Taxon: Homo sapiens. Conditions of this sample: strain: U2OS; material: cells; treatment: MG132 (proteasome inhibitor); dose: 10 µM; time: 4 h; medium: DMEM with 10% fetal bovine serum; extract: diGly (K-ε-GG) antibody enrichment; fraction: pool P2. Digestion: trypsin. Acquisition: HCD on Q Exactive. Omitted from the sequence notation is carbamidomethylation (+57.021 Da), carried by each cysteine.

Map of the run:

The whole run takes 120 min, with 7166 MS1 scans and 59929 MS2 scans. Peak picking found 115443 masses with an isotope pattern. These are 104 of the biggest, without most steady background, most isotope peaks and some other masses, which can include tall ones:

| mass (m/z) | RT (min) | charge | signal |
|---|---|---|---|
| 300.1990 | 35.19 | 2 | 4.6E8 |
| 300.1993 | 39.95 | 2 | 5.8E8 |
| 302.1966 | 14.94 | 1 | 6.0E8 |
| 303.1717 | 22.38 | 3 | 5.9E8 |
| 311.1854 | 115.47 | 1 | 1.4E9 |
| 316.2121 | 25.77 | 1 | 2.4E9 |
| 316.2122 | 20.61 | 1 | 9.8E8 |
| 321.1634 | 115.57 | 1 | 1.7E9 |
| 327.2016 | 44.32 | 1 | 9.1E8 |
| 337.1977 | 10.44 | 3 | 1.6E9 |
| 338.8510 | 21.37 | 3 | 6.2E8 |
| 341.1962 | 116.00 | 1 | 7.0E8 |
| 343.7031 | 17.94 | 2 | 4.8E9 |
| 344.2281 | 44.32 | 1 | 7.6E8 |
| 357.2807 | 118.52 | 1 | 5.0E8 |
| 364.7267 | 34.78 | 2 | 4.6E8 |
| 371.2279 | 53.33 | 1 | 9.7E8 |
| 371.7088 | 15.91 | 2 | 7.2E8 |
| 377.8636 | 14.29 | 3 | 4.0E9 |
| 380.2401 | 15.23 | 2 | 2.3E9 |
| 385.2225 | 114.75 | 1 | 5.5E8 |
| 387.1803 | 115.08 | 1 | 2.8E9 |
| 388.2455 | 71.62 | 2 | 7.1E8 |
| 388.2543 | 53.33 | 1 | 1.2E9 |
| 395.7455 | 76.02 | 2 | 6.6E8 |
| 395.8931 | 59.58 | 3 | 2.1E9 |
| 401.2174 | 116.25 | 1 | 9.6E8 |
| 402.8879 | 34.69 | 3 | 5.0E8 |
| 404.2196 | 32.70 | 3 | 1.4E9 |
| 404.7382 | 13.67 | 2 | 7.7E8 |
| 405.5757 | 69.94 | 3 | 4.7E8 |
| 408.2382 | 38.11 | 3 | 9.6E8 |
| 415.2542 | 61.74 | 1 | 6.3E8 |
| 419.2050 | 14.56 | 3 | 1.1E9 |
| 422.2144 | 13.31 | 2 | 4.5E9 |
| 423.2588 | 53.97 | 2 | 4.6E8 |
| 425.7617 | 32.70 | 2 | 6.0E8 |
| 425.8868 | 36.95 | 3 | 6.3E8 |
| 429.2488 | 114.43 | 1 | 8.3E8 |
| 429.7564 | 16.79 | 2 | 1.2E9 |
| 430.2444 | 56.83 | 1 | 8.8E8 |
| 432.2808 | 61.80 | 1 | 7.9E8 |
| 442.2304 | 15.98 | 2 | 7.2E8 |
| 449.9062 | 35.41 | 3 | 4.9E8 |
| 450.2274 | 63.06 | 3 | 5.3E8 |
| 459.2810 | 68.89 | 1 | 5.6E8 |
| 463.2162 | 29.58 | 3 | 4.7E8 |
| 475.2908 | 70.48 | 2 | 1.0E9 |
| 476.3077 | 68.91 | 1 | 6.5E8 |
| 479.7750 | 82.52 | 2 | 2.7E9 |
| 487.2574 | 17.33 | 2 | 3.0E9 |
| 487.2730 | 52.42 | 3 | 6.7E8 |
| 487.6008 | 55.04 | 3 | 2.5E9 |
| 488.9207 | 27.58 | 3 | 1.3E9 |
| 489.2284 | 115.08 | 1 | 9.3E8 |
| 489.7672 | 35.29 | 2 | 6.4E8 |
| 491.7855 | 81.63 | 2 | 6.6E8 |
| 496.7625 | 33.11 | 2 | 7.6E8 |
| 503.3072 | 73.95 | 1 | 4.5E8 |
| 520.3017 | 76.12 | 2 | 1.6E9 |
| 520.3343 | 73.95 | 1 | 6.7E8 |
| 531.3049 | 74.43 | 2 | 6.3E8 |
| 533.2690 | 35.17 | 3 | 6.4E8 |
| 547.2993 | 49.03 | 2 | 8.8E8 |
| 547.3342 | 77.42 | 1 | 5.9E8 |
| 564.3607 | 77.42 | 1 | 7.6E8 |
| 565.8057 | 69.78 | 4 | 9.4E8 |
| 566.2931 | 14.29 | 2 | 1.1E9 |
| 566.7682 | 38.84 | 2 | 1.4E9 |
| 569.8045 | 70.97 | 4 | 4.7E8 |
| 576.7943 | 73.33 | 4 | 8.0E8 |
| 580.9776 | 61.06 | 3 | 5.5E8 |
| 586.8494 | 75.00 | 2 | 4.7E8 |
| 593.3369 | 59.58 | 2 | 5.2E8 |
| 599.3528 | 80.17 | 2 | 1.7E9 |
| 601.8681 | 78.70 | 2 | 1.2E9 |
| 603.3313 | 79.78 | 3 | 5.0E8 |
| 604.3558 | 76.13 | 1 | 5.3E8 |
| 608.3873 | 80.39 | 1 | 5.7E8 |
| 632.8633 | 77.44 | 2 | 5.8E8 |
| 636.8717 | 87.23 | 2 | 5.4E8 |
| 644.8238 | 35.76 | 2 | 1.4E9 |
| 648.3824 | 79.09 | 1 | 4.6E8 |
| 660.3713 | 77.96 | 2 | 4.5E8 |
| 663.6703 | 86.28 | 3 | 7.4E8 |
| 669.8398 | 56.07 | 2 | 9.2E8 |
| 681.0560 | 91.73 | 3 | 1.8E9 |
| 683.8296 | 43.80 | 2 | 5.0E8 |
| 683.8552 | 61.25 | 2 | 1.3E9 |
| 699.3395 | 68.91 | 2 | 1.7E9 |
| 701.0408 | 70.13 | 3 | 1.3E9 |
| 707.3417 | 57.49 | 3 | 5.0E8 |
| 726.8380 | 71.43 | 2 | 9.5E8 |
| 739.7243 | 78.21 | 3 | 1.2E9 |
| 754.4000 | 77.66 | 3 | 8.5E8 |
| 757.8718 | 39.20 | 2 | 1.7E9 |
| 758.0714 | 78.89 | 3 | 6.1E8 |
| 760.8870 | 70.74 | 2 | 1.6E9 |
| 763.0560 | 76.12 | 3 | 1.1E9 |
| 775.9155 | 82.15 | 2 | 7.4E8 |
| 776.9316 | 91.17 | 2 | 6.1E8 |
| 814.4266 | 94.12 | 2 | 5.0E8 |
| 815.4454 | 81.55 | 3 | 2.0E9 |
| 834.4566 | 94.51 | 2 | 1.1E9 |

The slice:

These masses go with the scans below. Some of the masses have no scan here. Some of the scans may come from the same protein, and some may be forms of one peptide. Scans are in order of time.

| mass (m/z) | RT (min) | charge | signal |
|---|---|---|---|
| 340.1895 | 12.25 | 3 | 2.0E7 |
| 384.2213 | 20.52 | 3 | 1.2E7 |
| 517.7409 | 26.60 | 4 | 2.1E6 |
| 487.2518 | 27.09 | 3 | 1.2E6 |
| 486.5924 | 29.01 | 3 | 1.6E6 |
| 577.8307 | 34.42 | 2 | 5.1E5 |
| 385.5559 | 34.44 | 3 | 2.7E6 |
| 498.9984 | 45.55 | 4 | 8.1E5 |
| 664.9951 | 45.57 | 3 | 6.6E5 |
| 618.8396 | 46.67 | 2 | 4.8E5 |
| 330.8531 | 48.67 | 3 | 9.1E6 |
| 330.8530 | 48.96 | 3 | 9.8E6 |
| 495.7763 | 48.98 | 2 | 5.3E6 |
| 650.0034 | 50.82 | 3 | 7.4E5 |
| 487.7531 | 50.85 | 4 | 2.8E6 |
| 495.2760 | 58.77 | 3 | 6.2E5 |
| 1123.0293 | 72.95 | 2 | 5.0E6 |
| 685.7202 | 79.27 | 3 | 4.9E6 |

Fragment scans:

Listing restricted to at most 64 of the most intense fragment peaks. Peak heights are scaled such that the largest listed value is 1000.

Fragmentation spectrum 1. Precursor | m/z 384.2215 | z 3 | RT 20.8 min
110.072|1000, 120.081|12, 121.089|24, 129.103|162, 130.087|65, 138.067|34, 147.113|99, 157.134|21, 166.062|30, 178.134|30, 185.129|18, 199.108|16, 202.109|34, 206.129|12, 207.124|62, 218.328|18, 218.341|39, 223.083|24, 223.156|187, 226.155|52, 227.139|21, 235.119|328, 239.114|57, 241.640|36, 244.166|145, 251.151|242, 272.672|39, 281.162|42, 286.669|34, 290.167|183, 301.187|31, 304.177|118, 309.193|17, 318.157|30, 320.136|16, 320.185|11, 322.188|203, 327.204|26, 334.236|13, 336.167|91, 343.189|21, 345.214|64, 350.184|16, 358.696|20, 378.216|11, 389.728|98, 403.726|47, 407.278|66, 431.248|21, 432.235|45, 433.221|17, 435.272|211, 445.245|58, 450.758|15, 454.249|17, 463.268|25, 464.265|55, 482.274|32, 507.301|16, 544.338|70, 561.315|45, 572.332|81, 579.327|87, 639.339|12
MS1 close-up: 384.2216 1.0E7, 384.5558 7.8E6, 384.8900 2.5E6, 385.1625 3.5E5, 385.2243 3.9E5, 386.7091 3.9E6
Candidates:
1) HLALHPHTPK 99%
Protein: TELO2-interacting protein 1 homolog (TTI1, O43156)
Explained peaks: imm H 110.072, y1-H2O 129.103, y1-NH3 130.087, y1 147.113, internal-LA-CO 157.134, internal-LA 185.129, internal-TP 199.108, internal-HP-CO 207.124, a2 223.156, y2-H2O 226.155, y2-NH3 227.139, internal-HP 235.119, internal-HT 239.114, y4++ 241.640, y2 244.166, b2 251.151, y5-H2O++ 281.162, b5++ 286.669, y5++ 290.167, b3-H2O 304.177, internal-PHT-H2O 318.157, b3 322.188, y3-H2O 327.204, internal-PHT 336.167, y3 345.214, y6-NH3++ 350.184, y6++ 358.696, parent-H2O+++ 378.216, b7++ 403.726, a4 407.278, internal-PHTP 433.221, b4 435.272, b8-H2O++ 445.245, y8++ 450.758, b8++ 454.249, y4-H2O 464.265, y4 482.274, y9++ 507.301, a5 544.338, y5-H2O 561.315, b5 572.332, y5 579.327

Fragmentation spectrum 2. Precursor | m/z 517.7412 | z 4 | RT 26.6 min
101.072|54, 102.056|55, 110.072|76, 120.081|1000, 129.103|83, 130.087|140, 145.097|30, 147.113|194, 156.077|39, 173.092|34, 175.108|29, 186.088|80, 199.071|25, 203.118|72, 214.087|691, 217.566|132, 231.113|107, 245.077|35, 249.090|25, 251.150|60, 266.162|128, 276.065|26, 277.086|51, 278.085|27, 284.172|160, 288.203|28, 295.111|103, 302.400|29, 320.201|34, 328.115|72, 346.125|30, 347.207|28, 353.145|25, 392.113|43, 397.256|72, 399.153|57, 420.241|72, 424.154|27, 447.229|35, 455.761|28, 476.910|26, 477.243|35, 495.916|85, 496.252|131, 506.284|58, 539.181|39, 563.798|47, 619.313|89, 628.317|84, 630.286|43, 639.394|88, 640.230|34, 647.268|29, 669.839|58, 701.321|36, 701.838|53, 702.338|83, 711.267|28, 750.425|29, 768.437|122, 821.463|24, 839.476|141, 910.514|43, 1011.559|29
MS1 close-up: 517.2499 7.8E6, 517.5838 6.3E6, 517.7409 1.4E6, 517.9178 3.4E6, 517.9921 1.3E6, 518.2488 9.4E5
Candidates:
1) TTDCLQTK[+114.0429]GFSNSTEHK 60%
Protein: Inactive tyrosine-protein kinase PEAK1 (PEAK1, Q9H792), if the peptide is right
Explained peaks: imm Q 101.072, imm E 102.056, imm H 110.072, imm F 120.081, y1-H2O 129.103, y1-NH3 130.087, y1 147.113, a2 175.108, y2-H2O 266.162, y2 284.172, y4-H2O 496.252

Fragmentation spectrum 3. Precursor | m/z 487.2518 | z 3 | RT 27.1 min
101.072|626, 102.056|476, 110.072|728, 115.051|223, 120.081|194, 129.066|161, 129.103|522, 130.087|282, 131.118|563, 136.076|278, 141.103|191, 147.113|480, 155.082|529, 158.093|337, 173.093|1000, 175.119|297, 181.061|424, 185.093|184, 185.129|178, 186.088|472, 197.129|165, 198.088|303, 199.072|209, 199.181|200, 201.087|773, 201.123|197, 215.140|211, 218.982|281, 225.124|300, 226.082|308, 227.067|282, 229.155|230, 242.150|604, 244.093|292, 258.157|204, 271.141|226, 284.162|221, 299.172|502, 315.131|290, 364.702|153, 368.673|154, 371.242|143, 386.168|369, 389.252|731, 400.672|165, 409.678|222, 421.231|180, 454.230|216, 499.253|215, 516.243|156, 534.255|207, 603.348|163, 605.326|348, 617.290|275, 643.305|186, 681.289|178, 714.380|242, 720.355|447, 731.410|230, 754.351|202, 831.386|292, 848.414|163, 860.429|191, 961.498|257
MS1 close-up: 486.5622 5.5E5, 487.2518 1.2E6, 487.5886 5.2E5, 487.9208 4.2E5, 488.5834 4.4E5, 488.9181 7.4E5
Candidates:
1) AENALLQDSEK[+114.0429]K 99%
Protein: Inactive tyrosine-protein kinase PEAK1 (PEAK1, Q9H792)
Explained peaks: imm Q 101.072, imm E 102.056, y1-H2O 129.103, y1-NH3 130.087, y1 147.113, a2 173.093, b2 201.087, internal-NAL 299.172, b3 315.131, y2-H2O 371.242, b4 386.168, y2 389.252, b5 499.253, y4 605.326, y5 720.355, y6-NH3 831.386, y6 848.414, y7 961.498

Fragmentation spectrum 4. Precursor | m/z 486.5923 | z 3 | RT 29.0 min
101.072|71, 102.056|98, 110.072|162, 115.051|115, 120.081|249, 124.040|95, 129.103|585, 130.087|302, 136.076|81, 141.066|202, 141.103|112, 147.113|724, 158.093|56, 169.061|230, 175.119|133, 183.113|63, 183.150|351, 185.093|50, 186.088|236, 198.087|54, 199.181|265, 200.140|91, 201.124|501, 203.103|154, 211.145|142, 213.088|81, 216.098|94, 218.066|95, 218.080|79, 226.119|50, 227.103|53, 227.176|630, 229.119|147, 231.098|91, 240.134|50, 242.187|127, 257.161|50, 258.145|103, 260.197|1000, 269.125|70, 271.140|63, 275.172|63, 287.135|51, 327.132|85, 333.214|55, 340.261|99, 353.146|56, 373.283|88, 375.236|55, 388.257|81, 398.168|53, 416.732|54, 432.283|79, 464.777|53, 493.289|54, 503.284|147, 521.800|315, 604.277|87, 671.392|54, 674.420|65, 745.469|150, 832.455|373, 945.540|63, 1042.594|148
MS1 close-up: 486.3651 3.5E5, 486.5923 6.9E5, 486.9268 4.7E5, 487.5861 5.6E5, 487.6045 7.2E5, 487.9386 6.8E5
Candidates:
1) ANTEPISK[+114.0429]DLQK 99%
Protein: Inactive tyrosine-protein kinase PEAK1 (PEAK1, Q9H792)
Explained peaks: imm Q 101.072, imm E 102.056, y1-H2O 129.103, y1-NH3 130.087, y1 147.113, a2 158.093, b2-NH3 169.061, b2 186.088, y2-H2O 257.161, y2-NH3 258.145, b3-H2O 269.125, y2 275.172, b3 287.135, y3 388.257, b4-H2O 398.168, y6++ 416.732, y4 503.284, y8++ 521.800, y6 832.455, y7 945.540, y8 1042.594

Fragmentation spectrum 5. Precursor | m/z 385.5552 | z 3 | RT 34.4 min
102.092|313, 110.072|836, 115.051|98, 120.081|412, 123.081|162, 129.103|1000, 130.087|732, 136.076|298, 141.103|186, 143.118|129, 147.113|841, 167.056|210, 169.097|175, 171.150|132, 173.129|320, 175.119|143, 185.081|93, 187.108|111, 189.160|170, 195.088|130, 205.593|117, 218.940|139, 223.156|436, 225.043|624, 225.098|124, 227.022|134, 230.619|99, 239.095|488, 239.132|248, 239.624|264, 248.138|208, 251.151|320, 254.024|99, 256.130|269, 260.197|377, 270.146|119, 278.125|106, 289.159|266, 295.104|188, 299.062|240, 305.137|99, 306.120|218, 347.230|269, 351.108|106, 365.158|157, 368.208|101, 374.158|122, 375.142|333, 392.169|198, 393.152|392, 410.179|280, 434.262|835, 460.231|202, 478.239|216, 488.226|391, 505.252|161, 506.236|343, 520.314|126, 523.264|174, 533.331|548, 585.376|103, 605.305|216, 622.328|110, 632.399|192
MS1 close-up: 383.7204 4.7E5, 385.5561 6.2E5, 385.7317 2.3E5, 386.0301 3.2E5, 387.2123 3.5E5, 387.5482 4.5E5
Candidates:
1) QGHSIVVSSLK 99%
Protein: TELO2-interacting protein 1 homolog (TTI1, O43156)
Explained peaks: imm H 110.072, y1-H2O 129.103, y1-NH3 130.087, y1 147.113, internal-VS-H2O 169.097, internal-VS 187.108, internal-GH 195.088, b4++ 205.593, internal-HS 225.098, y2 260.197, b3-H2O 305.137, b3-NH3 306.120, y3 347.230, b4-H2O 392.169, b4-NH3 393.152, b4 410.179, y4 434.262, b5-H2O 505.252, b5-NH3 506.236, b5 523.264, y5 533.331, b6-NH3 605.305, b6 622.328, y6 632.399

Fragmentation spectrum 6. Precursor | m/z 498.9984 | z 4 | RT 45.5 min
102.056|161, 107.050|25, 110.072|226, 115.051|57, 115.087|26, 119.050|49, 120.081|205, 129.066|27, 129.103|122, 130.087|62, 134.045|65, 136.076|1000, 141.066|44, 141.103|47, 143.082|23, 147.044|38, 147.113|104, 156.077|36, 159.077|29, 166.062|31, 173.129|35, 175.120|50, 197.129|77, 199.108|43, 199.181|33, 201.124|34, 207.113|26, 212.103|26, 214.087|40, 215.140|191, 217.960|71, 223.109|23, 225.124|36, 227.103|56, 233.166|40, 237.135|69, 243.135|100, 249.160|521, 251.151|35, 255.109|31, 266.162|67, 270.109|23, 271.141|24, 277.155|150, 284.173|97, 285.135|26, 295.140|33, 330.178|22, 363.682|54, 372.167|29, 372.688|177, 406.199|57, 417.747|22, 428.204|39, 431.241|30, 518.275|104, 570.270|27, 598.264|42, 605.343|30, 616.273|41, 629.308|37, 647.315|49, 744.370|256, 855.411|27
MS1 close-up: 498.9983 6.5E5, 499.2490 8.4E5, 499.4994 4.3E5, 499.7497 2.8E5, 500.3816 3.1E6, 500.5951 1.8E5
Candidates:
1) YLELSK[+114.0429]NGTEPESFHK 99%
Protein: PAN2-PAN3 deadenylation complex catalytic subunit PAN2 (PAN2, Q504Q3)
Explained peaks: imm E 102.056, imm H 110.072, imm F 120.081, y1-H2O 129.103, y1-NH3 130.087, imm Y 136.076, internal-GT-H2O 141.066, y1 147.113, internal-GT 159.077, internal-LS-CO 173.129, internal-EP-CO 199.108, internal-LS 201.124, internal-LE-CO 215.140, internal-LE-H2O 225.124, internal-EP 227.103, internal-LE 243.135, a2 249.160, y2-H2O 266.162, b2 277.155, y2 284.173, internal-FH 285.135, internal-SK[+114.0429] 330.178, y6-H2O++ 363.682, internal-SFH 372.167, y6++ 372.688, b3 406.199, y7-H2O++ 428.204, y3 431.241, y4 518.275, internal-PESFH 598.264, y5-H2O 629.308, y5 647.315, y6 744.370, b14++ 855.411

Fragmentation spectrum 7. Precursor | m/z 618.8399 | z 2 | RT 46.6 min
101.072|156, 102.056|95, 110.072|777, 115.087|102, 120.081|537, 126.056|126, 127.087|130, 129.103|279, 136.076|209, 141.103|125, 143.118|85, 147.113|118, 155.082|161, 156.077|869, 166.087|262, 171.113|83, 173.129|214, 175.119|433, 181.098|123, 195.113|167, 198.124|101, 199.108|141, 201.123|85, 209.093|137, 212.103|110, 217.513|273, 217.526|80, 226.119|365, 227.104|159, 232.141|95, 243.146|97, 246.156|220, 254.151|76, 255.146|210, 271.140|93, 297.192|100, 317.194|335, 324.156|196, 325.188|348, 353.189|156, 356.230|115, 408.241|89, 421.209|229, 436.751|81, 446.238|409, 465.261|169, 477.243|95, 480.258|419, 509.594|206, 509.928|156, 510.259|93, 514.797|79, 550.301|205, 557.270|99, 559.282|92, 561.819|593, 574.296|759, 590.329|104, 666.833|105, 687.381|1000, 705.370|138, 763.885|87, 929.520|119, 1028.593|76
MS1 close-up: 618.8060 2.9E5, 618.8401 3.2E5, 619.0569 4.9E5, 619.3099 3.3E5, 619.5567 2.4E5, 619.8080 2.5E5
Candidates:
1) [-17.0265]-QPVK[+114.0429]LQEAAR 99%
Protein: TELO2-interacting protein 1 homolog (TTI1, O43156)
Explained peaks: imm Q 101.072, imm E 102.056, y1 175.119, a2 181.098, b2 209.093, y2 246.156, y3 317.194, y4 446.238, y7++ 465.261, y8++ 514.797, b4 550.301, y5-NH3 557.270, y5 574.296, y6 687.381, y7 929.520, y8 1028.593

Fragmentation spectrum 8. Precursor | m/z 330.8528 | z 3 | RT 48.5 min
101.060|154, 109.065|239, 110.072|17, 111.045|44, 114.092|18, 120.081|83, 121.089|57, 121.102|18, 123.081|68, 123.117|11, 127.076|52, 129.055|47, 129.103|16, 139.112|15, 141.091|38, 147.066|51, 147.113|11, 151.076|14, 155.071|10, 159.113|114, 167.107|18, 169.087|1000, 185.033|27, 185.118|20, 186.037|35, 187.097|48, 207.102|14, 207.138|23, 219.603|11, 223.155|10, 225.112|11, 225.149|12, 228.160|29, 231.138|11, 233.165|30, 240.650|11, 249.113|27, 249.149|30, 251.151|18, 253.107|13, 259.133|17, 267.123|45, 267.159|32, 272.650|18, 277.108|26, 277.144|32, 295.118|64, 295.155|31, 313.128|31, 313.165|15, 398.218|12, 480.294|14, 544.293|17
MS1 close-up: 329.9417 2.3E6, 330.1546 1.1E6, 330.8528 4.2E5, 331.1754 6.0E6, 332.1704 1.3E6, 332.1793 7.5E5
Candidates:
1) SVFLHLM[+15.9949]K 80%
Protein: TELO2-interacting protein 1 homolog (TTI1, O43156), if the peptide is right
Explained peaks: imm H 110.072, imm F 120.081, y1-H2O 129.103, y1 147.113, a2 159.113, y4-CH4SO++ 240.650, y4++ 272.650, y4-CH4SO 480.294, y4 544.293

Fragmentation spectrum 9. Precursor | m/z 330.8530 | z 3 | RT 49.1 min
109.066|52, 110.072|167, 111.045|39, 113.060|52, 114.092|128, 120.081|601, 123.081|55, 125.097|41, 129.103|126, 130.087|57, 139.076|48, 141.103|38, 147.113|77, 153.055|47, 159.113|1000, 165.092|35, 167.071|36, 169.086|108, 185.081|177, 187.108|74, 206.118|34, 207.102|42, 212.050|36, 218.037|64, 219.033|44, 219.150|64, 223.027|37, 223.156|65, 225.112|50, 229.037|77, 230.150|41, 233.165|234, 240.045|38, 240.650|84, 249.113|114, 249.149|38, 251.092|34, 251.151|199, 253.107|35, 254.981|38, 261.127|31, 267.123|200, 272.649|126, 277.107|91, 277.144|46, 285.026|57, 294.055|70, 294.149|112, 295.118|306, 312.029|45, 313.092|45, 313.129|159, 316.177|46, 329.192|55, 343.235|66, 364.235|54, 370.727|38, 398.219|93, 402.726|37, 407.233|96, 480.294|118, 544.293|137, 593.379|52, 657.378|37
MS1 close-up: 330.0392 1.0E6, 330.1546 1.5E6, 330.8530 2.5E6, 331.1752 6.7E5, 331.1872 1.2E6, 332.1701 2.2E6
Candidates:
1) SVFLHLM[+15.9949]K 99%
Protein: TELO2-interacting protein 1 homolog (TTI1, O43156)
Explained peaks: imm H 110.072, imm F 120.081, y1-H2O 129.103, y1-NH3 130.087, y1 147.113, a2 159.113, b2 187.108, y2-CH4SO 230.150, y4-CH4SO++ 240.650, y4++ 272.649, y2 294.149, y5++ 329.192, y3-CH4SO 343.235, internal-LHL 364.235, y6-CH4SO++ 370.727, internal-FLH 398.219, y6++ 402.726, y3 407.233, y4-CH4SO 480.294, y4 544.293, y5-CH4SO 593.379, y5 657.378

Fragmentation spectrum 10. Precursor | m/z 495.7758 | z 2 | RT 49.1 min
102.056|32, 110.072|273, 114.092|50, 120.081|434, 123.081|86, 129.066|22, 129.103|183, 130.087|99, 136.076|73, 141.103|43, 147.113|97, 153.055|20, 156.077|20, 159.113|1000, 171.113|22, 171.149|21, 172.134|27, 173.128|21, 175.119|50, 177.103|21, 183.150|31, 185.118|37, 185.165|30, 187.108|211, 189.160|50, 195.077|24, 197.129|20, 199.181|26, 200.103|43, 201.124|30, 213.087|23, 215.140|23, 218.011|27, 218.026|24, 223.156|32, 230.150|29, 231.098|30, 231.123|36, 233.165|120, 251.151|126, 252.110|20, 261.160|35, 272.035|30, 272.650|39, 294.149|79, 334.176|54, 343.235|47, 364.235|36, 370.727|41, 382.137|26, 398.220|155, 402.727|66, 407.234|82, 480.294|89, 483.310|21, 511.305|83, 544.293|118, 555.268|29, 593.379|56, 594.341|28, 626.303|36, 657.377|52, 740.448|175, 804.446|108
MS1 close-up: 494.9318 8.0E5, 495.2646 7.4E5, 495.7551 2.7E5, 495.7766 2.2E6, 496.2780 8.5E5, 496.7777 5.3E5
Same neutral mass as scan 9, in a different charge state and at about the same time. Recurring here: that scan's b2, y1, y2, y3, y4, y4++, y5 and y6++.
Candidates:
1) SVFLHLM[+15.9949]K 99%
Protein: TELO2-interacting protein 1 homolog (TTI1, O43156)
Explained peaks: imm H 110.072, imm F 120.081, y1-H2O 129.103, y1-NH3 130.087, y1 147.113, a2 159.113, b2 187.108, internal-LH-CO 223.156, y2-CH4SO 230.150, internal-FL-CO 233.165, internal-LH 251.151, internal-FL 261.160, y4++ 272.650, y2 294.149, b3 334.176, y3-CH4SO 343.235, internal-LHL 364.235, y6-CH4SO++ 370.727, internal-FLH 398.220, y6++ 402.727, y3 407.234, y4-CH4SO 480.294, internal-FLHL 511.305, y4 544.293, y5-CH4SO 593.379, y5 657.377, y6-CH4SO 740.448, y6 804.446

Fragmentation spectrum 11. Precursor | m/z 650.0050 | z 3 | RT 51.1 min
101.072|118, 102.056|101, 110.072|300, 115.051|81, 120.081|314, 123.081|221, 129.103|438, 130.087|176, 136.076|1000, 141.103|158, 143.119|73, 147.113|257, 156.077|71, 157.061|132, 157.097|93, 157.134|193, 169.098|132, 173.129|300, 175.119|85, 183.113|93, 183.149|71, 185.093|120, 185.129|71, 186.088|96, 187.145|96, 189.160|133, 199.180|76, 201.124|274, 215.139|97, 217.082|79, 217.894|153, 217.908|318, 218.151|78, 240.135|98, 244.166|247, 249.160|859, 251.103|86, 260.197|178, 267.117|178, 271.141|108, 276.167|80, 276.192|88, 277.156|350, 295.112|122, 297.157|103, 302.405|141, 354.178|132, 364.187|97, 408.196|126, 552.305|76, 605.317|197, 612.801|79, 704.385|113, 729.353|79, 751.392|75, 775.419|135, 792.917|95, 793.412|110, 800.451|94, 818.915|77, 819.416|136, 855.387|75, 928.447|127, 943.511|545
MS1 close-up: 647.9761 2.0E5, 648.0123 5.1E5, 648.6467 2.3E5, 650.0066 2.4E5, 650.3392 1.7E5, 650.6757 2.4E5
Candidates:
1) LYSPSSQK[+114.0429]PAAVSEELK 99%
Protein: TELO2-interacting protein 1 homolog (TTI1, O43156)
Explained peaks: imm Q 101.072, imm E 102.056, y1-H2O 129.103, y1-NH3 130.087, imm Y 136.076, y1 147.113, internal-PAA 240.135, a2 249.160, y2 260.197, b2 277.156, b3 364.187, y5 605.317, y6 704.385, y7 775.419, y14++ 792.917, y14++ isotope 793.412, y9 943.511

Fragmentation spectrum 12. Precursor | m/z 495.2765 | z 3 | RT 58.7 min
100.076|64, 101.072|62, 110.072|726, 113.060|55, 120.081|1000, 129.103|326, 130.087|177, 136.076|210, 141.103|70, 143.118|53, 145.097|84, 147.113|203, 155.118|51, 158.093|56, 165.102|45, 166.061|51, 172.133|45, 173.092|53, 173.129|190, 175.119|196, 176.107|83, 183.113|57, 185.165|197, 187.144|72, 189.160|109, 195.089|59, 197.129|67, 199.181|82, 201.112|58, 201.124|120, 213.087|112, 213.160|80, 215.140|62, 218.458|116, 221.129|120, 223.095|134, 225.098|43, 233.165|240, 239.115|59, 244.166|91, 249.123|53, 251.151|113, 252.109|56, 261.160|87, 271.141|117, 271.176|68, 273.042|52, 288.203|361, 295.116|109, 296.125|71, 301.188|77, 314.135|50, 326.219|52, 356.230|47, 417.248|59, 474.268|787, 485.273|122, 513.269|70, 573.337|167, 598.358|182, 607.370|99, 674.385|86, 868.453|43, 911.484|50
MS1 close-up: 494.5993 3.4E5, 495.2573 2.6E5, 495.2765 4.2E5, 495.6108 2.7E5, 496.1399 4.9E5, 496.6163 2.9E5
Candidates:
1) LK[+114.0429]ELPDTVGELR 99%
Protein: E3 ubiquitin-protein ligase LRSAM1 (LRSAM1, Q6UWE0)
Explained peaks: y1-NH3 158.093, y1 175.119, y2-NH3 271.176, y2 288.203, internal-PDT-H2O 296.125, internal-PDT 314.135, b2 356.230, y3 417.248, y4 474.268, b3 485.273, y5 573.337, b4 598.358, y6 674.385, y8-H2O 868.453, b7 911.484

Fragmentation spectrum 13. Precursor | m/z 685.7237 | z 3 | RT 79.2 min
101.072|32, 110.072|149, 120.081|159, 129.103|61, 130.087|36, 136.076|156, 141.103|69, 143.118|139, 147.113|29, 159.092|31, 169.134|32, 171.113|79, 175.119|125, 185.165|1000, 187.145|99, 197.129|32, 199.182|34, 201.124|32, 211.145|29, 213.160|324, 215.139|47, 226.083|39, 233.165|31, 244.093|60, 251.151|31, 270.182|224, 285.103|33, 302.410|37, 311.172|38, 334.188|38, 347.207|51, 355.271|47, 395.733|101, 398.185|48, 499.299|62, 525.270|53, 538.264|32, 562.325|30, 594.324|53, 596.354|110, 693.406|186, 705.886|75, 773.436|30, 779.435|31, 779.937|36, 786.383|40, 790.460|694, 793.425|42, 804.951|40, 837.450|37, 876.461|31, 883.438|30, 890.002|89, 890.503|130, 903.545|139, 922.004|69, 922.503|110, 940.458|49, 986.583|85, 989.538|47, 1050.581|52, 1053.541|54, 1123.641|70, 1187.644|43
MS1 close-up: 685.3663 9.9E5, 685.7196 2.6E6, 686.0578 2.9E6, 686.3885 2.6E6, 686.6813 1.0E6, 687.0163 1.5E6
Candidates:
1) LVGLDGTVIHM[+15.9949]LPPPPVQR 90%
Protein: Inactive tyrosine-protein kinase PEAK1 (PEAK1, Q9H792)
Explained peaks: imm Q 101.072, imm H 110.072, internal-GL-CO 143.118, internal-PV-CO 169.134, internal-GL 171.113, y1 175.119, a2 185.165, internal-PV 197.129, internal-TV 201.124, internal-LP 211.145, b2 213.160, internal-IH 251.151, b3 270.182, internal-HM[+15.9949] 285.103, y6++ 347.207, y7++ 395.733, internal-IHM[+15.9949] 398.185, y4 499.299, y10-CH4SO++ 562.325, y10++ 594.324, y5 596.354, y6 693.406, y7-NH3 773.436, y14++ 779.435, y14++ isotope 779.937, y7 790.460, y17-CH4SO++ 890.002, y17-CH4SO++ isotope 890.503, y8 903.545, y17++ 922.004, y17++ isotope 922.503, y9-CH4SO 986.583, y9 1050.581, y10-CH4SO 1123.641, y10 1187.644

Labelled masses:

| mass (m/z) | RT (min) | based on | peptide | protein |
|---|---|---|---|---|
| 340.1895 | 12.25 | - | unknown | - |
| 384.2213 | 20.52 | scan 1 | HLALHPHTPK | TTI1 |
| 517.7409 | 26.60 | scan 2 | TTDCLQTK[+114.0429]GFSNSTEHK (uncertain) | PEAK1, if the peptide is right |
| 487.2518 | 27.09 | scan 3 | AENALLQDSEK[+114.0429]K | PEAK1 |
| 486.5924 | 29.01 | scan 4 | ANTEPISK[+114.0429]DLQK | PEAK1 |
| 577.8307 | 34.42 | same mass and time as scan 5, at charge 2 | QGHSIVVSSLK | TTI1 |
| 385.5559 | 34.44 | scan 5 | QGHSIVVSSLK | TTI1 |
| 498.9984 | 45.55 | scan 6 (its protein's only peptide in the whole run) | YLELSK[+114.0429]NGTEPESFHK | PAN2 (rests on one peptide) |
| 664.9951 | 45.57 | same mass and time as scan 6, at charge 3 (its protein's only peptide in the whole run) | YLELSK[+114.0429]NGTEPESFHK | PAN2 (rests on one peptide) |
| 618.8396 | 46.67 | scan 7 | [-17.0265]-QPVK[+114.0429]LQEAAR | TTI1 |
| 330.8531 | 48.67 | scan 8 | SVFLHLM[+15.9949]K (uncertain) | TTI1, if the peptide is right |
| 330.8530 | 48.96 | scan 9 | SVFLHLM[+15.9949]K | TTI1 |
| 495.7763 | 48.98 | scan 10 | SVFLHLM[+15.9949]K | TTI1 |
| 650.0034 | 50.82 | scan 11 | LYSPSSQK[+114.0429]PAAVSEELK | TTI1 |
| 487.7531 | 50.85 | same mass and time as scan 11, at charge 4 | LYSPSSQK[+114.0429]PAAVSEELK | TTI1 |
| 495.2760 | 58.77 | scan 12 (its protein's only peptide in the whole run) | LK[+114.0429]ELPDTVGELR | LRSAM1 (rests on one peptide) |
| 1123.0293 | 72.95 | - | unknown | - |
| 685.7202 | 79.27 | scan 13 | LVGLDGTVIHM[+15.9949]LPPPPVQR | PEAK1 |

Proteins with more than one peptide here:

- Scans 1, 5, 7, 9, 10 and 11: 5 peptides of TELO2-interacting protein 1 homolog (TTI1, O43156). These scans cover residues 104-120, 227-237, 708-717 and 1019-1036 of its 1089 residues. Scan 8 may belong here too.
- Scans 3, 4 and 13: 3 peptides of Inactive tyrosine-protein kinase PEAK1 (PEAK1, Q9H792). These scans cover residues 952-970, 1020-1031 and 1163-1174 of its 1746 residues. Scan 2 may belong here too.